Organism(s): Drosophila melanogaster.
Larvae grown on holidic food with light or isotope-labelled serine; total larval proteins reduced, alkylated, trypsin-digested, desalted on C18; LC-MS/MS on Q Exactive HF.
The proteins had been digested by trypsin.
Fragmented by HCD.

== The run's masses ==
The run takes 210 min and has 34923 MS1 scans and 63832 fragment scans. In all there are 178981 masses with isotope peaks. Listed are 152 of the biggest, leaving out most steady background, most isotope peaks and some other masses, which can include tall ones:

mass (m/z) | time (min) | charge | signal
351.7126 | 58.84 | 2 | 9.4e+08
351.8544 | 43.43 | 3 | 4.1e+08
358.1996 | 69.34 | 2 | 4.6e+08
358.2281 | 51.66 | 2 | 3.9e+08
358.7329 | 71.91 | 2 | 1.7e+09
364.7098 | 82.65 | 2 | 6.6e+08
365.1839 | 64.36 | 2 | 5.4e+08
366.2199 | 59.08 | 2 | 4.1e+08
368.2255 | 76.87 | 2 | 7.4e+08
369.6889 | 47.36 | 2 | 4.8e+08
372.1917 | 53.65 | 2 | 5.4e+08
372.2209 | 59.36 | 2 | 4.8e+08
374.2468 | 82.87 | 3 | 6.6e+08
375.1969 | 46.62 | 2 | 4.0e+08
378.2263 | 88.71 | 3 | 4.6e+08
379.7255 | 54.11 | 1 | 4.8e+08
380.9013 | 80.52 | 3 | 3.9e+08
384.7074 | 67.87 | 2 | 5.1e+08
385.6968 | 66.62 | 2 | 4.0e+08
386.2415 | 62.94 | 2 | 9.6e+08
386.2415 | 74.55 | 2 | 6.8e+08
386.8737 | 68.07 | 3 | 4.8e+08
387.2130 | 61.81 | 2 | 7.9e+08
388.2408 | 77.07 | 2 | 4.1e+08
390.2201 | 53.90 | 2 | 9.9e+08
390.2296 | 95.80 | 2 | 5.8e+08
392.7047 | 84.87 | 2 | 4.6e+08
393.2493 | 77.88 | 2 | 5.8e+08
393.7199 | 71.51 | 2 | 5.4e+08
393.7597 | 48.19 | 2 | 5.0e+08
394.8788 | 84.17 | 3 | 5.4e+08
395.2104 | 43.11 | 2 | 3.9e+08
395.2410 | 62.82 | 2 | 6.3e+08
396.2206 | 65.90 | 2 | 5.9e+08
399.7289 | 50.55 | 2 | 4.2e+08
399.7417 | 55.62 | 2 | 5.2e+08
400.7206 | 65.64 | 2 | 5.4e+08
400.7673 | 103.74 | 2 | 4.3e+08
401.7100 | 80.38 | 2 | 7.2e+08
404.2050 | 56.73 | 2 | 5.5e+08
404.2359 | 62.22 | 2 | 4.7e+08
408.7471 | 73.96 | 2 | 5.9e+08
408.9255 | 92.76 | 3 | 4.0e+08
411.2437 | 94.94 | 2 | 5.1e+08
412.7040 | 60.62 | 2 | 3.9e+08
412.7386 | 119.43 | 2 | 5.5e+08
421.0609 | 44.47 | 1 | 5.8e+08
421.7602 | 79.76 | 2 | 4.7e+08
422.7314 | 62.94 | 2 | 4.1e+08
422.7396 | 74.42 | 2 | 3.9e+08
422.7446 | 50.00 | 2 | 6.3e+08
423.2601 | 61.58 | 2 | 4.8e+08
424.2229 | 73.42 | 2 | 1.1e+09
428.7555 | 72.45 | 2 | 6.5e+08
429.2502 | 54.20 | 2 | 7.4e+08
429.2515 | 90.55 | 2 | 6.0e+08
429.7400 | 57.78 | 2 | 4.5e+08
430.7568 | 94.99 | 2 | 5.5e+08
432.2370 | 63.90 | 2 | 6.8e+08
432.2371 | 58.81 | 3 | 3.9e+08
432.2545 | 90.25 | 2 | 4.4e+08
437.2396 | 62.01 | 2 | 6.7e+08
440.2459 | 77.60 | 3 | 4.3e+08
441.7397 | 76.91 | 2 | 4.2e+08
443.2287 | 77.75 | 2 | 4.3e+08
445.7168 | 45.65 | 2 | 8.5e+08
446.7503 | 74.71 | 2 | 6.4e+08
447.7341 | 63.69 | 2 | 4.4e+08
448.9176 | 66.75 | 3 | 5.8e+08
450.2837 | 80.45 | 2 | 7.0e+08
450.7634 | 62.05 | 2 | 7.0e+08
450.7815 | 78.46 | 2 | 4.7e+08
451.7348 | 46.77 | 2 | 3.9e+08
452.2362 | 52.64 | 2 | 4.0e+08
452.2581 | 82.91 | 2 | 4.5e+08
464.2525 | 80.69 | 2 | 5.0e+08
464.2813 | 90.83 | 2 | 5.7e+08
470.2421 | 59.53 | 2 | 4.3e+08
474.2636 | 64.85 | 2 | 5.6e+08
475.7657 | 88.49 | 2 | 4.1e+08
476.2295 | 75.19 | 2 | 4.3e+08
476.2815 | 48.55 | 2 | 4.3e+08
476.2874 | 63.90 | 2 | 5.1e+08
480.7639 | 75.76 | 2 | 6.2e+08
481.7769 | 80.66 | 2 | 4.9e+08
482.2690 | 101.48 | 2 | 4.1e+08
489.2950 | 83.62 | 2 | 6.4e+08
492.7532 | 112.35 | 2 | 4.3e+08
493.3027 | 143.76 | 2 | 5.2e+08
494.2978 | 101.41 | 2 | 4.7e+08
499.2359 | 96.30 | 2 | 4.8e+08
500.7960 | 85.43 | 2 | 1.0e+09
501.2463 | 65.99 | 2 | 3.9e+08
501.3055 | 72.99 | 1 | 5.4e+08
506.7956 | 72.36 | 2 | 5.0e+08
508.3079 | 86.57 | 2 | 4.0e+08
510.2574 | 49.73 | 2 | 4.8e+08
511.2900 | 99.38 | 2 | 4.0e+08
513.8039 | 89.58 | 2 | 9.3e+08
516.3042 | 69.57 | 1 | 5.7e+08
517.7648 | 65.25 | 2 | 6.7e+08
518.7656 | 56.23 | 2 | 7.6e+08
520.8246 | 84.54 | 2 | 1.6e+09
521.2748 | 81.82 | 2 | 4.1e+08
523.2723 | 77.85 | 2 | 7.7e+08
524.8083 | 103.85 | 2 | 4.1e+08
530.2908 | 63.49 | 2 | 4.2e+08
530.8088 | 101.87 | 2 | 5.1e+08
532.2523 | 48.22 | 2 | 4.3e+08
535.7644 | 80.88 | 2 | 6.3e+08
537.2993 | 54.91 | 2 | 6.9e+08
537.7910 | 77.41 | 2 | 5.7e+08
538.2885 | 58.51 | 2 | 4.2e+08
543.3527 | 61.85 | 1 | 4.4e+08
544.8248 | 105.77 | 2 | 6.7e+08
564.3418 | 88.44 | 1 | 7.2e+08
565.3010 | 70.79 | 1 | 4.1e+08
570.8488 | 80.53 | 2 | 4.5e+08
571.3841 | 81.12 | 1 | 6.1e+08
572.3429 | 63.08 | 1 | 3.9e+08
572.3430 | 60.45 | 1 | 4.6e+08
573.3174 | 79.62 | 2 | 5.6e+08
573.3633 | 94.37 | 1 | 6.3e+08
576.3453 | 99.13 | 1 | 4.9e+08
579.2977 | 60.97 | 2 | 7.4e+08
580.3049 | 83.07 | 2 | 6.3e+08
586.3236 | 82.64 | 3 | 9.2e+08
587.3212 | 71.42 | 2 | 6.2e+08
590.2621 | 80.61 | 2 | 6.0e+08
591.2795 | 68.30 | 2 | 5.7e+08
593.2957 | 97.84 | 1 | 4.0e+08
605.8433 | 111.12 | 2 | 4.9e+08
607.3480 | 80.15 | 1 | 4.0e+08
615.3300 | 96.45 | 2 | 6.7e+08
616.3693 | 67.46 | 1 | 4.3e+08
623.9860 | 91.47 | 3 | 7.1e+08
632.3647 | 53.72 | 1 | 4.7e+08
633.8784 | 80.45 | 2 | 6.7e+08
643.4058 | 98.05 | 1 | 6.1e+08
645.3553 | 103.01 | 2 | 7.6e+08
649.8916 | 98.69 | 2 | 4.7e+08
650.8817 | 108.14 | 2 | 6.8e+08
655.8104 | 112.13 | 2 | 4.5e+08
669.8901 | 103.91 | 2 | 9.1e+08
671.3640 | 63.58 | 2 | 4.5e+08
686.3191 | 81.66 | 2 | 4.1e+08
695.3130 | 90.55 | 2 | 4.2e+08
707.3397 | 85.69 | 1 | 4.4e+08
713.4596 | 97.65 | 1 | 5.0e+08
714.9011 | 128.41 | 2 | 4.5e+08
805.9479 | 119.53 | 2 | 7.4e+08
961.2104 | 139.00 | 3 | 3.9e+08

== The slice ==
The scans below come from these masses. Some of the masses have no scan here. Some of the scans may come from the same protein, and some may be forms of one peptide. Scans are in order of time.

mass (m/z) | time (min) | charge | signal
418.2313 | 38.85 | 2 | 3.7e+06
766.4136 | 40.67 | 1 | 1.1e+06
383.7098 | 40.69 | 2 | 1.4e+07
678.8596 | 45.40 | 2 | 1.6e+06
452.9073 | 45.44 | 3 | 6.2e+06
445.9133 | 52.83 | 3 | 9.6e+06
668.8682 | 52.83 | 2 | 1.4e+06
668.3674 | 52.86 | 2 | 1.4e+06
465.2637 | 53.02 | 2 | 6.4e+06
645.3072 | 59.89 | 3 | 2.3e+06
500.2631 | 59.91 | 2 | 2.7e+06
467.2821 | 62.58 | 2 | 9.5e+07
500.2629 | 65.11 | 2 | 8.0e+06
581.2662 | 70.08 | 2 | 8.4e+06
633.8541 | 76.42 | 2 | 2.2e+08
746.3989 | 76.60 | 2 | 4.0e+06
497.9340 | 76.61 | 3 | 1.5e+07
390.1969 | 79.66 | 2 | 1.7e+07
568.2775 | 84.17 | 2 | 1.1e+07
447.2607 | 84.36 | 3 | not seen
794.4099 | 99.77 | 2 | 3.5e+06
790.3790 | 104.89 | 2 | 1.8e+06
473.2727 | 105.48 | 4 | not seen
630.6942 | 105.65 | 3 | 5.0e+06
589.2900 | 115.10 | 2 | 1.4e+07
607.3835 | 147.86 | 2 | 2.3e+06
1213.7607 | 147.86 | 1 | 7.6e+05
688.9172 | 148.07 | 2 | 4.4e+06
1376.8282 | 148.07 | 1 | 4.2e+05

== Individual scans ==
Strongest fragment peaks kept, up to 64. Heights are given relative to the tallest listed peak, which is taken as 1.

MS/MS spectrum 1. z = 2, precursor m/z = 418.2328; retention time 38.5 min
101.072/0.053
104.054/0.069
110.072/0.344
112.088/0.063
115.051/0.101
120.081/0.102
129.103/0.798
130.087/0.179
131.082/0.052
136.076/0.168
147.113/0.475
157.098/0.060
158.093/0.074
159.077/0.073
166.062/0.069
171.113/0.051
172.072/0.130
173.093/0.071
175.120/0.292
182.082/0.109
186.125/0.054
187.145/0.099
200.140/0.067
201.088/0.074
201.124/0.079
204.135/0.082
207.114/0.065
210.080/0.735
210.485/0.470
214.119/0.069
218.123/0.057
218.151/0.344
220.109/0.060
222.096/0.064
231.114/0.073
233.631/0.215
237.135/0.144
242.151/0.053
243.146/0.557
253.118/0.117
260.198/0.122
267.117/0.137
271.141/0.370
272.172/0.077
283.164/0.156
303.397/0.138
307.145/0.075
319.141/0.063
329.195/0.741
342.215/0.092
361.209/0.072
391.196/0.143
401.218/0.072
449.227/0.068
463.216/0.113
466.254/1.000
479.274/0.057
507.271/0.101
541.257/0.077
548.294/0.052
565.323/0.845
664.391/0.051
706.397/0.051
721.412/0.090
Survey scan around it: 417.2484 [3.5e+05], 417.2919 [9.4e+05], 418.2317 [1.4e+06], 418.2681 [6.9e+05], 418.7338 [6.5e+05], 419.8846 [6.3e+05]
Labelled peaks: 175.12: y1 | 272.17: y2 | 329.20: y3 | 466.25: y4 | 233.63: y4++ | 565.32: y5 | 283.16: y5++ | 664.39: y6 | 721.41: y7 | 361.21: y7++ | 115.05: b2 | 172.07: b3 | 271.14: b4 | 507.27: b6 | 158.09: y1-NH3 | 449.23: y4-NH3 | 548.29: y5-NH3 | 243.15: a4 | 479.27: a6 | 129.10: internal-GV-CO | 157.10: internal-GV | 214.12: internal-GGV | 237.14: internal-VH | 110.07: immonium H | 112.09: immonium R-NH3
Possible sequences:
1) GGGVVHGPR 0.99
Protein: Large ribosomal subunit protein uL4m (mRpL4, Q9V3D0)

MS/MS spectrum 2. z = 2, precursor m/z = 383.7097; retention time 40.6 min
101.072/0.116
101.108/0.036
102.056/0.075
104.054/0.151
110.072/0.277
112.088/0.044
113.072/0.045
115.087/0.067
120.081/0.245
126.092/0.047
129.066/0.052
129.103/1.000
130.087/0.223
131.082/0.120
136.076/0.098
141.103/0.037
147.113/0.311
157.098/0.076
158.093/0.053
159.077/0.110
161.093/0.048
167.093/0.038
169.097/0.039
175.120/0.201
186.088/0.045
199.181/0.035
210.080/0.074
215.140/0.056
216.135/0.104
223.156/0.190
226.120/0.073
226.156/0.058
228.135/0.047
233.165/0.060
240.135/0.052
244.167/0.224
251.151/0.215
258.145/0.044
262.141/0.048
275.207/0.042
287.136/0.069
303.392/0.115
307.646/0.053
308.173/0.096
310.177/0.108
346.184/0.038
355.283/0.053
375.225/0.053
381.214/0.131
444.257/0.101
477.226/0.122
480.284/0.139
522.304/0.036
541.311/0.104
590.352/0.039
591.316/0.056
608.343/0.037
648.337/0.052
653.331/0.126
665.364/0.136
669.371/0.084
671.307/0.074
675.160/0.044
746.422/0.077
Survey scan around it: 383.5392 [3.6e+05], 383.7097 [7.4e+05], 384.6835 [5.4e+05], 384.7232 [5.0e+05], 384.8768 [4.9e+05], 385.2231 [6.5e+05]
Labelled peaks: 147.11: y1 | 310.18: y2 | 381.21: y3 | 480.28: y4 | 608.34: y5 | 665.36: y6 | 159.08: b2 | 287.14: b3 | 129.10: y1-H2O | 130.09: y1-NH3 | 591.32: y5-NH3 | 648.34: y6-NH3 | 131.08: a2 | 101.07: immonium Q | 101.11: immonium K | 136.08: immonium Y
Possible sequences:
1) TGQVAYK 0.99
Protein: NADH dehydrogenase [ubiquinone] 1 beta subcomplex subunit 4 (ND-B15, Q6IDF5)

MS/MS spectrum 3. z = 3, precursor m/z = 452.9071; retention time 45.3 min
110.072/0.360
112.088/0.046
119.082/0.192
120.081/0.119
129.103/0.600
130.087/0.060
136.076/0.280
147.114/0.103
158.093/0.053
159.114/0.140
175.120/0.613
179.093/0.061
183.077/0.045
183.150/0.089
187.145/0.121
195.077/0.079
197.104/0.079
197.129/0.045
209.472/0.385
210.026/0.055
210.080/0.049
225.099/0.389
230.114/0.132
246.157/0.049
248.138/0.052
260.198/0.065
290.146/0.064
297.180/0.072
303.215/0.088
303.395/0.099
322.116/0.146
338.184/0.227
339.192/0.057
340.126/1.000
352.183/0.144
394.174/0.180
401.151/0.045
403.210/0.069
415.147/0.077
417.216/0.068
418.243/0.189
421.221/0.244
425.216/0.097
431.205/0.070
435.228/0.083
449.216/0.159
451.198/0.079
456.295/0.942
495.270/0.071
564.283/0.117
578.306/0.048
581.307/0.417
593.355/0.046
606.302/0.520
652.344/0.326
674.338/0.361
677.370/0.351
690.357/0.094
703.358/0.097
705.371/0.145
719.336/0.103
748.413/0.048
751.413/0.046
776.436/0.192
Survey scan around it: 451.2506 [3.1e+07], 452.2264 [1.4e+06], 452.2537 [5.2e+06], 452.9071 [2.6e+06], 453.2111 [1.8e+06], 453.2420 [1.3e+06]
Labelled peaks: 175.12: y1 | 290.15: y2 | 418.24: y3 | 581.31: y4 | 652.34: y5 | 751.41: y6 | 421.22: b3 | 606.30: b5 | 705.37: b6 | 158.09: y1-NH3 | 564.28: y4-NH3 | 403.21: b3-H2O | 578.31: a5 | 112.09: immonium R-NH3 | 136.08: immonium Y
Possible sequences:
1) YRTGQVAYKDR 0.99
Protein: NADH dehydrogenase [ubiquinone] 1 beta subcomplex subunit 4 (ND-B15, Q6IDF5)

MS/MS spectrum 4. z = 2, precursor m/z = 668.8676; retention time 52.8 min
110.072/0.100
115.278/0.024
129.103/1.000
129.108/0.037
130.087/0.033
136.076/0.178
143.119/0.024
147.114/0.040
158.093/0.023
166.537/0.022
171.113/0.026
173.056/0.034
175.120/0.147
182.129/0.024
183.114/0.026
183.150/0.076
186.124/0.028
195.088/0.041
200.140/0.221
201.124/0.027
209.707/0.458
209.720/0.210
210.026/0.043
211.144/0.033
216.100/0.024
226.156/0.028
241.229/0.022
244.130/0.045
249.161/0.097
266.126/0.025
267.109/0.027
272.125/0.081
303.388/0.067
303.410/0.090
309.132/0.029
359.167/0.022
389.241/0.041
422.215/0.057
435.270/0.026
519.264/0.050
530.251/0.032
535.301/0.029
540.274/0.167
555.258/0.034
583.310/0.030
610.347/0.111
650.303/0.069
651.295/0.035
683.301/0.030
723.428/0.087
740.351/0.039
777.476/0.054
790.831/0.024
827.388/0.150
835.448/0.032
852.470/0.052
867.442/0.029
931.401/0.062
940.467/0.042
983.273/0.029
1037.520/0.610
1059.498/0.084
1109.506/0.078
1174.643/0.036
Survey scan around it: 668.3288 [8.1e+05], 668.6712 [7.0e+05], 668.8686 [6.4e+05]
Labelled peaks: 175.12: y1 | 540.27: y4 | 740.35: y6 | 827.39: y7 | 940.47: y8 | 1037.52: y9 | 519.26: y9++ | 583.31: y10++ | 171.11: b2 | 158.09: y1-NH3 | 651.30: y5-H2O | 143.12: a2 | 110.07: immonium H
Possible sequences:
1) VAKPISAEPHMR isolated at M+1 0.99
Protein: BcDNA.GH02220 (OXA1L, Q9Y171)

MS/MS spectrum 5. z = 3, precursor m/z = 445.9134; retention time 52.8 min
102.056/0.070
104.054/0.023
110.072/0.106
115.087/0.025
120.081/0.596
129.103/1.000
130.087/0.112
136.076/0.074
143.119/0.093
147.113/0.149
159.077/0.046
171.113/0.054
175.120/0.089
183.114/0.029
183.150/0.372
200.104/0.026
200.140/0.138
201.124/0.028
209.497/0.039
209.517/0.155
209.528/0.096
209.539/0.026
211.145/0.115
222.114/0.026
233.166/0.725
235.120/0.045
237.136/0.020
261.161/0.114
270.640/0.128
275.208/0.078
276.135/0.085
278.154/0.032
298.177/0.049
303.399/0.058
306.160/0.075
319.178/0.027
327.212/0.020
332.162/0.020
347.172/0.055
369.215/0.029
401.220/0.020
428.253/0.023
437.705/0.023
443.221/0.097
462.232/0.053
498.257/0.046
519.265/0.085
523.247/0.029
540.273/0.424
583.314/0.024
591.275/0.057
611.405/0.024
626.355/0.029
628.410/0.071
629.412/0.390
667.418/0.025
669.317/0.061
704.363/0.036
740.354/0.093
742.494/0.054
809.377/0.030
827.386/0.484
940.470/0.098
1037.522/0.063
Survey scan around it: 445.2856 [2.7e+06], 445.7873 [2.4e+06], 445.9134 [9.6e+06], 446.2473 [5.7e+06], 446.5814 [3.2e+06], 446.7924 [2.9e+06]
Labelled peaks: 175.12: y1 | 306.16: y2 | 443.22: y3 | 222.11: y3++ | 540.27: y4 | 270.64: y4++ | 669.32: y5 | 740.35: y6 | 827.39: y7 | 940.47: y8 | 1037.52: y9 | 519.27: y9++ | 583.31: y10++ | 171.11: b2 | 667.42: b7 | 523.25: y4-NH3 | 809.38: y7-H2O | 143.12: a2 | 298.18: internal-PIS | 369.22: internal-PISA | 498.26: internal-PISAE | 102.06: immonium E | 104.05: immonium M | 110.07: immonium H
Possible sequences:
1) VAKPISAEPHMR 0.99
Protein: BcDNA.GH02220 (OXA1L, Q9Y171)

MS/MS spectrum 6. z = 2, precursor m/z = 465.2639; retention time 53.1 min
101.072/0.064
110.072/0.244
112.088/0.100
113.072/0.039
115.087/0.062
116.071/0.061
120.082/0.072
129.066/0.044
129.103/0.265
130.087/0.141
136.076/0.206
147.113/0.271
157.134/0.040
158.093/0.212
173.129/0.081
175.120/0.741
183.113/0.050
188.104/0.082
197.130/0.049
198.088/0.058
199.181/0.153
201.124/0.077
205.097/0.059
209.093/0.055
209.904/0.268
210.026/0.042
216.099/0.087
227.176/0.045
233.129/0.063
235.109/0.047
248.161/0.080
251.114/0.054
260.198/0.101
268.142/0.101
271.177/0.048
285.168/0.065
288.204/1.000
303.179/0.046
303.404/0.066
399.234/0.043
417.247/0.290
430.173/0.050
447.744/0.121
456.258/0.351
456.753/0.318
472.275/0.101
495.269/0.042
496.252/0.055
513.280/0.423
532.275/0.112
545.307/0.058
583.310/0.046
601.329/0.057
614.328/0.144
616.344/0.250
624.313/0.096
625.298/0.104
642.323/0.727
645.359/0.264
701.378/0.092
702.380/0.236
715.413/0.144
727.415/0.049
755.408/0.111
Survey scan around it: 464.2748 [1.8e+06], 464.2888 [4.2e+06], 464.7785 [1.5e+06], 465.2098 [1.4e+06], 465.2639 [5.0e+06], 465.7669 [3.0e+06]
Labelled peaks: 175.12: y1 | 288.20: y2 | 417.25: y3 | 532.28: y4 | 645.36: y5 | 285.17: b2 | 513.28: b4 | 642.32: b5 | 755.41: b6 | 158.09: y1-NH3 | 271.18: y2-NH3 | 399.23: y3-H2O | 268.14: b2-NH3 | 495.27: b4-H2O | 496.25: b4-NH3 | 624.31: b5-H2O | 625.30: b5-NH3 | 101.07: a1 | 614.33: a5 | 727.42: a6 | 456.26: precursor-H2O++ | 456.75: precursor-NH3++ | 112.09: immonium R-NH3
Possible sequences:
1) QRLDEIR 0.98
Protein: BcDNA.GH02220 (OXA1L, Q9Y171)

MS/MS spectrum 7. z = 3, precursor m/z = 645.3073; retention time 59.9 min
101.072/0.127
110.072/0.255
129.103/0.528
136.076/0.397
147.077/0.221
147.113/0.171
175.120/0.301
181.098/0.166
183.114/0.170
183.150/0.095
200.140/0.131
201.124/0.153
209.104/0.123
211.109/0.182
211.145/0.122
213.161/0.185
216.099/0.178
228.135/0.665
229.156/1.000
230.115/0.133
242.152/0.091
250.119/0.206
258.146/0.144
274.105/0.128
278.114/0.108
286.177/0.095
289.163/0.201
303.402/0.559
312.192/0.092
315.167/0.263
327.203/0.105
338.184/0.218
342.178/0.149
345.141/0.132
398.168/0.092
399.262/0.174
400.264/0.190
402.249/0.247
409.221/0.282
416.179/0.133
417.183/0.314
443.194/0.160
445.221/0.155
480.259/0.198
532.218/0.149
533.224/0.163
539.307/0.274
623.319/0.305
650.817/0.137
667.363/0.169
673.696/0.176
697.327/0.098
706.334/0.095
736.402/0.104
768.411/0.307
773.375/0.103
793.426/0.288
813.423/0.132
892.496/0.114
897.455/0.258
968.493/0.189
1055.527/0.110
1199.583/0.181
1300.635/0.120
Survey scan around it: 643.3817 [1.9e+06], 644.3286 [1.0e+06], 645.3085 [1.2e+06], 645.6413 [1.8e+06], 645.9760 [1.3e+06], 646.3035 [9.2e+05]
Labelled peaks: 175.12: y1 | 289.16: y2 | 402.25: y3 | 539.31: y4 | 667.36: y5 | 768.41: y6 | 897.46: y7 | 968.49: y8 | 1055.53: y9 | 1199.58: y11 | 1300.64: y12 | 650.82: y12++ | 228.14: b2 | 342.18: b3 | 706.33: y13-H2O++ | 211.11: b2-NH3 | 200.14: a2 | 480.26: internal-TQHL | 101.07: immonium Q | 110.07: immonium H | 136.08: immonium Y
Possible sequences:
1) LNNYETGSSAETQHLNR 0.99
Protein: glutaminase (Gls, Q1RL13)

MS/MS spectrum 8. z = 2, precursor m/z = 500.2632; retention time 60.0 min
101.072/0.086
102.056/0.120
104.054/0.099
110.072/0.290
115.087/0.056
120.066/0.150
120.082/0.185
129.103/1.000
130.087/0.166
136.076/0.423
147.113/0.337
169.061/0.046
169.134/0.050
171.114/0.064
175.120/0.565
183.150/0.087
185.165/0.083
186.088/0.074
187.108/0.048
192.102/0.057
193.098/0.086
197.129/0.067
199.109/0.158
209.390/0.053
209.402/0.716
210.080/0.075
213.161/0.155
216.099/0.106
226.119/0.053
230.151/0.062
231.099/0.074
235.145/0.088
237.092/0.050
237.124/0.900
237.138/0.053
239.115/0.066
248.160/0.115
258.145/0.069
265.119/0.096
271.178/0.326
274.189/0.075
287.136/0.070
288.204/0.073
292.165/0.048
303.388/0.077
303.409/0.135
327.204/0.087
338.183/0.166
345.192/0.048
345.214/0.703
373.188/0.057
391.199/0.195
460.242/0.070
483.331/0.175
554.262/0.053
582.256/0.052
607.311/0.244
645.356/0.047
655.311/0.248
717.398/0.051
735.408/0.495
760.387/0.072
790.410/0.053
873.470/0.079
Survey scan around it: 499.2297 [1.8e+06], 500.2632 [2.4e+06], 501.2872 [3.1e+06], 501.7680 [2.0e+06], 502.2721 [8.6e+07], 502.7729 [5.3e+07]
Labelled peaks: 147.11: y1 | 248.16: y2 | 345.21: y3 | 460.24: y4 | 607.31: y5 | 735.41: y6 | 265.12: b2 | 655.31: b5 | 129.10: y1-H2O | 130.09: y1-NH3 | 230.15: y2-H2O | 327.20: y3-H2O | 717.40: y6-H2O | 237.12: a2 | 391.20: internal-KFD | 554.26: internal-YKFD | 120.08: immonium F | 136.08: immonium Y
Possible sequences:
1) TYKFDPTK 0.99
Protein: BcDNA.GH02220 (OXA1L, Q9Y171)

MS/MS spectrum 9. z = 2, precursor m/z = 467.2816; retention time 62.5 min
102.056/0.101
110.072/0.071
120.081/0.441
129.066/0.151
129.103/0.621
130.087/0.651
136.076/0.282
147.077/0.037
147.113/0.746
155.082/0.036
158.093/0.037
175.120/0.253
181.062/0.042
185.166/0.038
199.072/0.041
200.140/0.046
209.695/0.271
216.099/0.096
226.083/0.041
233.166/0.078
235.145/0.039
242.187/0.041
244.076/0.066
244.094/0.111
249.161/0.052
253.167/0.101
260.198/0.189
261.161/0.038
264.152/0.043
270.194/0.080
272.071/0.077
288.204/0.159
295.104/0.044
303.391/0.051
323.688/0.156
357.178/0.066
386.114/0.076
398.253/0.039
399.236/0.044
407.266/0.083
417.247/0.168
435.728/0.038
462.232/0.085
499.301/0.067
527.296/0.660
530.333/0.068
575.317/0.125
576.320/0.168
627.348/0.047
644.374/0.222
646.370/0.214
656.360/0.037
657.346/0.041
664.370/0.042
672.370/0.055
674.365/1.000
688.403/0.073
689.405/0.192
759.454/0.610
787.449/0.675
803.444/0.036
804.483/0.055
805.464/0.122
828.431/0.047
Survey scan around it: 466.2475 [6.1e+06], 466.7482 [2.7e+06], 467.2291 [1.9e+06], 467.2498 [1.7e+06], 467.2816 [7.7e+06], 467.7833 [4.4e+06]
Labelled peaks: 147.11: y1 | 260.20: y2 | 407.27: y3 | 664.37: y5 | 270.19: b2 | 398.25: b3 | 527.30: b4 | 264.15: b4++ | 674.37: b5 | 787.45: b6 | 129.10: y1-H2O | 130.09: y1-NH3 | 242.19: y2-H2O | 803.44: y6-NH3 | 253.17: b2-NH3 | 656.36: b5-H2O | 499.30: a4 | 646.37: a5 | 759.45: a6 | 233.17: internal-FL-CO | 261.16: internal-FL | 102.06: immonium E | 120.08: immonium F
Possible sequences:
1) LRQEFLK 0.75
2) LRQEFIK 0.20
Mass alone cannot separate the I and L versions.
Protein: NADH dehydrogenase [ubiquinone] 1 beta subcomplex subunit 4 (ND-B15, Q6IDF5)

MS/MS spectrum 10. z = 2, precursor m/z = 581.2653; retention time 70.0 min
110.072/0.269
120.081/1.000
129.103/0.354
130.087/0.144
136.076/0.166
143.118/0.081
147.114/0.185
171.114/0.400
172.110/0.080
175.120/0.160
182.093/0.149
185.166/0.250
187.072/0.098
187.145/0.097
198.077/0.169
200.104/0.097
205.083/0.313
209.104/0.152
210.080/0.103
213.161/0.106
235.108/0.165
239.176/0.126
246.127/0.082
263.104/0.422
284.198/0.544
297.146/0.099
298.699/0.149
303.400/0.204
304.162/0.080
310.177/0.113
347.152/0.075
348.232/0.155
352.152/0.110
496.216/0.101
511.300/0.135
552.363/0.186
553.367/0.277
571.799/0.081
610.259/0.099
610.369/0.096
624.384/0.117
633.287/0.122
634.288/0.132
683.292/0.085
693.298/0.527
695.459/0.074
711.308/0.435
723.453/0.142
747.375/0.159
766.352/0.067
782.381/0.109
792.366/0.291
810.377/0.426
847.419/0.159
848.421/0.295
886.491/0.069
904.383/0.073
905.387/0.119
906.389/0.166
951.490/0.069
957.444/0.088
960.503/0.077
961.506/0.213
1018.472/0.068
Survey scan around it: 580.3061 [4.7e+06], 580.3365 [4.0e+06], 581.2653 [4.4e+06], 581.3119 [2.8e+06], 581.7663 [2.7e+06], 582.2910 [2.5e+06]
Labelled peaks: 205.08: y2 | 352.15: y3 | 209.10: b2 | 496.22: b5 | 610.26: b7 | 711.31: b8 | 810.38: b9 | 957.44: b10 | 187.07: y2-H2O | 693.30: b8-H2O | 347.15: b8-H2O++ | 792.37: b9-H2O | 782.38: a9 | 110.07: immonium H | 120.08: immonium F
Possible sequences:
1) HATGEGGTVFDA 0.99
Protein: NADH dehydrogenase [ubiquinone] 1 beta subcomplex subunit 4 (ND-B15, Q6IDF5)

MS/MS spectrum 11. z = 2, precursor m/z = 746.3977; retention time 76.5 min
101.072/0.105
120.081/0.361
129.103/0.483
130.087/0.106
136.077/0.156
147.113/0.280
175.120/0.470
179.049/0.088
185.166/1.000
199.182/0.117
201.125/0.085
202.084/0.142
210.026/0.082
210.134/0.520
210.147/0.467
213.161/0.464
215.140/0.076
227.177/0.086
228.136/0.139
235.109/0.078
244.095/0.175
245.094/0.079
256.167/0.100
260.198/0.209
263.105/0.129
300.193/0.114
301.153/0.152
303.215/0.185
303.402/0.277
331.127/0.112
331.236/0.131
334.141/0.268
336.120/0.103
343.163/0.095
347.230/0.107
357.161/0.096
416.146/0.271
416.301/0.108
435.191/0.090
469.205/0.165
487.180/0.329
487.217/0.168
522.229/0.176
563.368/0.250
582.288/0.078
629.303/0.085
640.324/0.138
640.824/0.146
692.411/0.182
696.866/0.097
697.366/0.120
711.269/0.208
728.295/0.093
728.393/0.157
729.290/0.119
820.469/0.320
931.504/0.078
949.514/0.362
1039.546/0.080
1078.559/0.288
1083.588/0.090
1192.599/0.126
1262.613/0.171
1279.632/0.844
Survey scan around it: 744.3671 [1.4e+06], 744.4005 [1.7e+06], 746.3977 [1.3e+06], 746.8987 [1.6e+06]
Labelled peaks: 175.12: y1 | 303.22: y2 | 416.30: y3 | 563.37: y4 | 692.41: y5 | 820.47: y6 | 949.51: y7 | 1078.56: y8 | 1192.60: y9 | 1279.63: y10 | 640.32: y10++ | 696.87: y11++ | 213.16: b2 | 300.19: b3 | 931.50: y7-H2O | 1262.61: y10-NH3 | 185.17: a2 | 201.13: internal-LS | 202.08: internal-SN | 244.10: internal-NE | 331.13: internal-SNE | 101.07: immonium Q | 120.08: immonium F | 640.82: y10++ 13C | 697.37: y11++ 13C
Possible sequences:
1) VLSNEEQEFIKR 0.99
Protein: NADH dehydrogenase [ubiquinone] 1 beta subcomplex subunit 4 (ND-B15, Q6IDF5)

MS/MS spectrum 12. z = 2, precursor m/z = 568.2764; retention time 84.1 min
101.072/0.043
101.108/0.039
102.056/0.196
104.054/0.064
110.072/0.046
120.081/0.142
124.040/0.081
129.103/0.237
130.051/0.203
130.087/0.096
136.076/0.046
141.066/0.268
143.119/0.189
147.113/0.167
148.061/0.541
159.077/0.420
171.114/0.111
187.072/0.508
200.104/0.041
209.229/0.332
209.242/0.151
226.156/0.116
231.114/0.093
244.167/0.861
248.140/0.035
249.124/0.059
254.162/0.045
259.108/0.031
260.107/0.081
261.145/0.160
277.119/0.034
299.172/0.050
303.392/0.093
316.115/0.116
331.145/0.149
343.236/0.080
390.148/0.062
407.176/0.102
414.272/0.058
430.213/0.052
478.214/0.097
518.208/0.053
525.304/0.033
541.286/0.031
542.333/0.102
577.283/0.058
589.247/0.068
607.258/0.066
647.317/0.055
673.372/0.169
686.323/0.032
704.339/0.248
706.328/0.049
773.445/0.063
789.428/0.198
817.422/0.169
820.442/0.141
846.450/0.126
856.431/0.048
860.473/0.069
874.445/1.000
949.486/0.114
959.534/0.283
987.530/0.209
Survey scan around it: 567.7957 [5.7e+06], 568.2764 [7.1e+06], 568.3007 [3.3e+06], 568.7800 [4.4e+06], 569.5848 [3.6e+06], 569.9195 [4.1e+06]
Labelled peaks: 147.11: y1 | 244.17: y2 | 343.24: y3 | 414.27: y4 | 542.33: y5 | 673.37: y6 | 820.44: y7 | 949.49: y8 | 187.07: b2 | 316.12: b3 | 129.10: y1-H2O | 130.09: y1-NH3 | 226.16: y2-H2O | 525.30: y5-NH3 | 159.08: a2 | 299.17: internal-QAV | 331.15: internal-MQA | 407.18: internal-FMQ | 430.21: internal-MQAV | 478.21: internal-FMQA | 101.07: immonium Q | 101.11: immonium K | 102.06: immonium E | 104.05: immonium M | 120.08: immonium F
Possible sequences:
1) GEEFMQAVPK 0.99
Protein: BcDNA.GH02220 (OXA1L, Q9Y171)

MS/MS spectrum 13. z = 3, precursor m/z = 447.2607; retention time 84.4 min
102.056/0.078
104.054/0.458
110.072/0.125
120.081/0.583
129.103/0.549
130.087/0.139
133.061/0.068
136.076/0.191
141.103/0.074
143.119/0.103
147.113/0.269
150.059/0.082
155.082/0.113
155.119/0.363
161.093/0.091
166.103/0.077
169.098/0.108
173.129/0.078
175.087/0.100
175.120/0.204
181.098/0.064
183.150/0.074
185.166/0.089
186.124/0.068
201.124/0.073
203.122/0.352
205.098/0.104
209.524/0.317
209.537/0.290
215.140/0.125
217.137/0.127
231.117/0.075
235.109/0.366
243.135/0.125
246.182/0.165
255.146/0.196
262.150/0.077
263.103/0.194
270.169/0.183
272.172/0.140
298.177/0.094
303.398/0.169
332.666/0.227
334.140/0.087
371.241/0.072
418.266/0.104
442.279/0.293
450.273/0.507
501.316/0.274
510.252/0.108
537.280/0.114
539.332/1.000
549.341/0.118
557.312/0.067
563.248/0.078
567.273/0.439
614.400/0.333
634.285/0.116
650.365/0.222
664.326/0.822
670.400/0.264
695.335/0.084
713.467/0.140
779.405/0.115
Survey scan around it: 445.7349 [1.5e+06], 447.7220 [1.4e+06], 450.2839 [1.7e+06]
Labelled peaks: 175.12: y1 | 272.17: y2 | 371.24: y3 | 186.12: y3++ | 442.28: y4 | 539.33: y5 | 270.17: y5++ | 670.40: b6 | 255.15: y2-NH3 | 217.14: a2 | 298.18: internal-PTV | 104.05: immonium M
Possible sequences:
1) MLKPTVMPAVPR 0.99
Protein: Long-chain-fatty-acid--CoA ligase (ACSL1, Q9VVT8)

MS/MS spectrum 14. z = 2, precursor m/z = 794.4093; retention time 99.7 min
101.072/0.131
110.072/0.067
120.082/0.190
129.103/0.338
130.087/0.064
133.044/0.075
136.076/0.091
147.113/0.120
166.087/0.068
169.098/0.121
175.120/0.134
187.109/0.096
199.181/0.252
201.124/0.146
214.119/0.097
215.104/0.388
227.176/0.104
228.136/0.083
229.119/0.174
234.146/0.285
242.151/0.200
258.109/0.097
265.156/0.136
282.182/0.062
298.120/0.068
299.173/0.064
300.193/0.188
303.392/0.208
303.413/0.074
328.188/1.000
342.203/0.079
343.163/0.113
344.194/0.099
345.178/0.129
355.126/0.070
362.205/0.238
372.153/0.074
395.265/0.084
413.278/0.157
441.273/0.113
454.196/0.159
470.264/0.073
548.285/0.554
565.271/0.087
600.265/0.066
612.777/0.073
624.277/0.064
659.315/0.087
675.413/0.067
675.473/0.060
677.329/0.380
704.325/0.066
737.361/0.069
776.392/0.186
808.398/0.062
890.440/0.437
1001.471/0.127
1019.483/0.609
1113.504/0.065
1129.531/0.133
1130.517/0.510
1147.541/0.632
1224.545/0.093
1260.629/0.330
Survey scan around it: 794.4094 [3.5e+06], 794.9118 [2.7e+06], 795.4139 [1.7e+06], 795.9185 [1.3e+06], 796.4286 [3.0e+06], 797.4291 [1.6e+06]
Labelled peaks: 147.11: y1 | 234.15: y2 | 362.21: y3 | 548.29: y4 | 677.33: y5 | 776.39: y6 | 890.44: y7 | 1019.48: y8 | 1147.54: y9 | 1260.63: y10 | 215.10: b2 | 328.19: b3 | 441.27: b4 | 129.10: y1-H2O | 130.09: y1-NH3 | 344.19: y3-H2O | 345.18: y3-NH3 | 659.32: y5-H2O | 1001.47: y8-H2O | 1129.53: y9-H2O | 1130.52: y9-NH3 | 565.27: y9-H2O++ | 187.11: a2 | 300.19: a3 | 413.28: a4 | 199.18: internal-II-CO | 201.12: internal-DI-CO | 214.12: internal-NV | 227.18: internal-II | 229.12: internal-DI | 242.15: internal-IQ | 258.11: internal-QE | 342.20: internal-DII | 343.16: internal-ENV | 372.15: internal-QEN | 470.26: internal-DIIQ | 101.07: immonium Q
Possible sequences:
1) VDIIQENVEWQSK 0.99
Protein: Large ribosomal subunit protein uL4m (mRpL4, Q9V3D0)

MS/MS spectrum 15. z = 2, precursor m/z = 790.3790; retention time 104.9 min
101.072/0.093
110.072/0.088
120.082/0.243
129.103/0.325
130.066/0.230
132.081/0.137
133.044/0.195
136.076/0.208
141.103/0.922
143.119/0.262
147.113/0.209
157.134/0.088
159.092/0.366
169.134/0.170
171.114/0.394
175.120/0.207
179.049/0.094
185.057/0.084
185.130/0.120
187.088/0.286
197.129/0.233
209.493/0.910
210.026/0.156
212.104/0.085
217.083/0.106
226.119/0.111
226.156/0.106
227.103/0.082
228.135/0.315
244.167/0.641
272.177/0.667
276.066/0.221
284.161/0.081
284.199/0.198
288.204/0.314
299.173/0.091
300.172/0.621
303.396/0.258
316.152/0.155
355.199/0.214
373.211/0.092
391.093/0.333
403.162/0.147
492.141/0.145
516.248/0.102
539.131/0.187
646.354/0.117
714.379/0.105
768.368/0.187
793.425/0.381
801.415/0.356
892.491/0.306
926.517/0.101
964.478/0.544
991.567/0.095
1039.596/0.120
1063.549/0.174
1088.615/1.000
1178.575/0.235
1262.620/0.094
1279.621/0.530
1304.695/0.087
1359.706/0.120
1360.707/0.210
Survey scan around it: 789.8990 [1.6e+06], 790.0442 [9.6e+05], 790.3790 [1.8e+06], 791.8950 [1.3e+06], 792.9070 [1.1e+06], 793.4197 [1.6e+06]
Labelled peaks: 175.12: y1 | 288.20: y2 | 646.35: y5 | 793.43: y6 | 892.49: y7 | 991.57: y8 | 1088.62: y9 | 1304.70: y11 | 276.07: b2 | 391.09: b3 | 492.14: b4 | 133.04: a1 | 101.07: immonium Q | 120.08: immonium F
Possible sequences:
1) C[Carbamidomethyl]DDTPVVFTEQLR 0.99
Protein: UPF0598 protein CG30010 (CG30010, Q8MKL1)

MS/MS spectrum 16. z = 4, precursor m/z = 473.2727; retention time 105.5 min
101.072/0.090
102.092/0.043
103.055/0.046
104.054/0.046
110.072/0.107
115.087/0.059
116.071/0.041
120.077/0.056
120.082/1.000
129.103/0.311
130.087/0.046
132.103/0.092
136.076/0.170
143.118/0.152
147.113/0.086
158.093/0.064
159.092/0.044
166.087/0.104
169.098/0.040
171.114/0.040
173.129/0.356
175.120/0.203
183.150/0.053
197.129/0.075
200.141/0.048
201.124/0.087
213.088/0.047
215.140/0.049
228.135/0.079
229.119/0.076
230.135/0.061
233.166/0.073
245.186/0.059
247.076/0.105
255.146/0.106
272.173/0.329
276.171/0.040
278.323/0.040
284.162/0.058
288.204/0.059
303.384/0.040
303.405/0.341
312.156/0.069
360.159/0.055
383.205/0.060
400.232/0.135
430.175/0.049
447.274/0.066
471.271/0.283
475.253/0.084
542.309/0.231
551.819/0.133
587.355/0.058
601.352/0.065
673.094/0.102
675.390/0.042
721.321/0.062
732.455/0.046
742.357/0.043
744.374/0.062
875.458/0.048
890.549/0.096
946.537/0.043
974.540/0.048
Labelled peaks: 175.12: y1 | 272.17: y2 | 400.23: y3 | 471.27: y4 | 542.31: y5 | 890.55: b8 | 551.82: b10++ | 601.35: b11++ | 158.09: y1-NH3 | 255.15: y2-NH3 | 383.21: y3-NH3 | 143.12: internal-GL-CO | 171.11: internal-GL | 213.09: internal-PD | 312.16: internal-PDV | 101.07: immonium Q | 110.07: immonium H | 120.08: immonium F
Possible sequences:
1) KVGLIELHPDVFAAQPR 0.99
Protein: Large ribosomal subunit protein uL4m (mRpL4, Q9V3D0)

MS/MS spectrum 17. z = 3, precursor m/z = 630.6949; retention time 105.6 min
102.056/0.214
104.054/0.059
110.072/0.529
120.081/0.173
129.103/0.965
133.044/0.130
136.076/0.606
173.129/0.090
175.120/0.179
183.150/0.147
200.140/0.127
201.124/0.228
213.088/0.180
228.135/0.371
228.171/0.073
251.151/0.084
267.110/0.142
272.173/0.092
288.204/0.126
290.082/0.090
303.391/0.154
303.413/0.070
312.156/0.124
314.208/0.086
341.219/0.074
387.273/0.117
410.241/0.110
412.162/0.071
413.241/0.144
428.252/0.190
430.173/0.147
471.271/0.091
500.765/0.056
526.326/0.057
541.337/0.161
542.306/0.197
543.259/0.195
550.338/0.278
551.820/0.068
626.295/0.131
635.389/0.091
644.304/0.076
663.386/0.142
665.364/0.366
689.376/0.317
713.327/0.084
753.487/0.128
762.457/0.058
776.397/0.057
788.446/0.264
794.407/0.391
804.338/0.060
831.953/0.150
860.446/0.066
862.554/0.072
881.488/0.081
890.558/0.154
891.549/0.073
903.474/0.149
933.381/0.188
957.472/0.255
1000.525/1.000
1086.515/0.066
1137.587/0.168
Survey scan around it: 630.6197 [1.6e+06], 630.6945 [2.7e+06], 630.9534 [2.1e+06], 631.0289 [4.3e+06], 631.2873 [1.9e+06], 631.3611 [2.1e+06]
Same neutral mass as scan 16, in a different charge state and at about the same time. Shared peaks include scan 16's b8, b10++, y1, y2, y4 and y5.
Labelled peaks: 175.12: y1 | 272.17: y2 | 471.27: y4 | 542.31: y5 | 689.38: y6 | 788.45: y7 | 903.47: y8 | 1000.53: y9 | 500.77: y9++ | 1137.59: y10 | 831.95: y15++ | 881.49: y16++ | 228.17: b2 | 753.49: b7 | 890.56: b8 | 551.82: b10++ | 862.55: a8 | 312.16: internal-PDV | 413.24: internal-GLIE | 102.06: immonium E | 110.07: immonium H | 120.08: immonium F
Possible sequences:
1) KVGLIELHPDVFAAQPR 0.99
Protein: Large ribosomal subunit protein uL4m (mRpL4, Q9V3D0)

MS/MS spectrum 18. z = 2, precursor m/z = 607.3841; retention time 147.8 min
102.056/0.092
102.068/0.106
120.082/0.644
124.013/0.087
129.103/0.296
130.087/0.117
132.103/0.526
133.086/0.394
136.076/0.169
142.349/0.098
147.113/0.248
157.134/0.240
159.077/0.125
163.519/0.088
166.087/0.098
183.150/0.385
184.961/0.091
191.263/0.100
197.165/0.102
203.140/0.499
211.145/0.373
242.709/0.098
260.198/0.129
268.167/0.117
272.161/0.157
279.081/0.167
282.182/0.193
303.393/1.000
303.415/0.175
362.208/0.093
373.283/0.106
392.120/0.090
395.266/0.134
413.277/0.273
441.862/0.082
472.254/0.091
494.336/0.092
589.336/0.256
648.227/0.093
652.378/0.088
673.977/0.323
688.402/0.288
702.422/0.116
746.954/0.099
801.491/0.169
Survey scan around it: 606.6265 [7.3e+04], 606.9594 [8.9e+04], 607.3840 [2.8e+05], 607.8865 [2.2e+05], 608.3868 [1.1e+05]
Labelled peaks: 132.10: y1 | 203.14: y2 | 413.28: y4 | 159.08: b2 | 272.16: b3 | 589.34: b6 | 688.40: b7 | 801.49: b8 | 395.27: y4-H2O | 472.25: b5-H2O | 282.18: internal-PIA | 120.08: immonium F
Possible sequences:
1) TGLFAVVLPIAL 0.99
Protein: NADH dehydrogenase [ubiquinone] 1 beta subcomplex subunit 4 (ND-B15, Q6IDF5)

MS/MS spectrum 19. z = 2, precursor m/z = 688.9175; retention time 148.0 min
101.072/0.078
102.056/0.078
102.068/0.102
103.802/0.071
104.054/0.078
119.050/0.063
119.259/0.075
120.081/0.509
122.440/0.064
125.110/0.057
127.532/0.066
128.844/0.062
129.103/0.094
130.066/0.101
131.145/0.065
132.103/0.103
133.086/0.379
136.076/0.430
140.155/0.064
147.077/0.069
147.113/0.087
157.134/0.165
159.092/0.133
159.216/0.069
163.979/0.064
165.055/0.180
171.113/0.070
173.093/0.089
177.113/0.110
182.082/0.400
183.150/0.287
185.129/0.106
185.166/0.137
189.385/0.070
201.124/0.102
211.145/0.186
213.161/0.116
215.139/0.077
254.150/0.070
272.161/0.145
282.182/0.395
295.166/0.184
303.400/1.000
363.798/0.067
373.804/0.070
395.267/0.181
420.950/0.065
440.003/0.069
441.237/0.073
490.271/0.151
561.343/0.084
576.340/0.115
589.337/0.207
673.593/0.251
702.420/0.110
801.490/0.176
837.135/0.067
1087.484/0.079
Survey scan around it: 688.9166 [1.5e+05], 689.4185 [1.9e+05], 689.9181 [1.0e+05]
Against scan 18, the neutral mass is about 163.07 Da heavier. Shared peaks include that scan's b3, b6 and b8. Moved by the same mass: that scan's y1 to 295.17 (y2 here), y4 to 576.34 (y5 here).
Labelled peaks: 182.08: y1 | 295.17: y2 | 576.34: y5 | 272.16: b3 | 490.27: b5 | 589.34: b6 | 801.49: b8 | 254.15: b3-H2O | 561.34: a6 | 282.18: internal-PIA | 395.27: internal-LPIA | 120.08: immonium F | 136.08: immonium Y
Possible sequences:
1) TGLFAVVLPIALY 0.98
Protein: NADH dehydrogenase [ubiquinone] 1 beta subcomplex subunit 4 (ND-B15, Q6IDF5)

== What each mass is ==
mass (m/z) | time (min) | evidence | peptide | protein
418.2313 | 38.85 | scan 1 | GGGVVHGPR | mRpL4
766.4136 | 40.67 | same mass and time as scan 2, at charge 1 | TGQVAYK | ND-B15
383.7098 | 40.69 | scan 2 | TGQVAYK | ND-B15
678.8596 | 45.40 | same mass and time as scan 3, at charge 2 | YRTGQVAYKDR | ND-B15
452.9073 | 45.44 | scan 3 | YRTGQVAYKDR | ND-B15
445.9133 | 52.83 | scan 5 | VAKPISAEPHMR | OXA1L
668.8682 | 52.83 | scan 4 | VAKPISAEPHMR isolated at M+1 | OXA1L
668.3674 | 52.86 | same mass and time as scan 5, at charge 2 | VAKPISAEPHMR | OXA1L
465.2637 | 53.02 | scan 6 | QRLDEIR | OXA1L
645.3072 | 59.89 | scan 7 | LNNYETGSSAETQHLNR | Gls
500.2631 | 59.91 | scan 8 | TYKFDPTK | OXA1L
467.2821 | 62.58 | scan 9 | LRQEFLK (I or L uncertain) | ND-B15
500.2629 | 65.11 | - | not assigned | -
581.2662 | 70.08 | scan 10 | HATGEGGTVFDA | ND-B15
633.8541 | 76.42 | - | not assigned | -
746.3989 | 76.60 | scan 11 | VLSNEEQEFIKR | ND-B15
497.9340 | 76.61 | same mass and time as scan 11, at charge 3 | VLSNEEQEFIKR | ND-B15
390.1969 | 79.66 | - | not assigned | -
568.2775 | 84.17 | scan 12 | GEEFMQAVPK | OXA1L
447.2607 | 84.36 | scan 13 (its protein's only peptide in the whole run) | MLKPTVMPAVPR | ACSL1 (rests on one peptide)
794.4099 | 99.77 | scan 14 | VDIIQENVEWQSK | mRpL4
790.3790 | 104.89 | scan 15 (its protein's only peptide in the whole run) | C[Carbamidomethyl]DDTPVVFTEQLR | CG30010 (rests on one peptide)
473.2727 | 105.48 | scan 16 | KVGLIELHPDVFAAQPR | mRpL4
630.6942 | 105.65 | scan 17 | KVGLIELHPDVFAAQPR | mRpL4
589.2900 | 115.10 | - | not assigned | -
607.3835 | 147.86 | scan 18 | TGLFAVVLPIAL | ND-B15
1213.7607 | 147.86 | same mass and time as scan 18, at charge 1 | TGLFAVVLPIAL | ND-B15
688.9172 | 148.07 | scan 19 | TGLFAVVLPIALY | ND-B15
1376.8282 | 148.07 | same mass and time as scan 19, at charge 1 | TGLFAVVLPIALY | ND-B15

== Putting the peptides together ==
- Scans 1, 14, 16 and 17: 3 peptides of Large ribosomal subunit protein uL4m (mRpL4, Q9V3D0). These scans cover residues 79-108 and 151-159 of its 296 residues.
- Scans 2, 3, 9, 10, 11, 18 and 19: 7 peptides of NADH dehydrogenase [ubiquinone] 1 beta subcomplex subunit 4 (ND-B15, Q6IDF5). These scans cover residues 2-13, 21-27, 35-46, 71-83 and 98-108 of its 113 residues.
- Scans 4, 5, 6, 8 and 12: 4 peptides of BcDNA.GH02220 (OXA1L, Q9Y171). These scans cover residues 79-88, 395-401 and 413-432 of its 441 residues.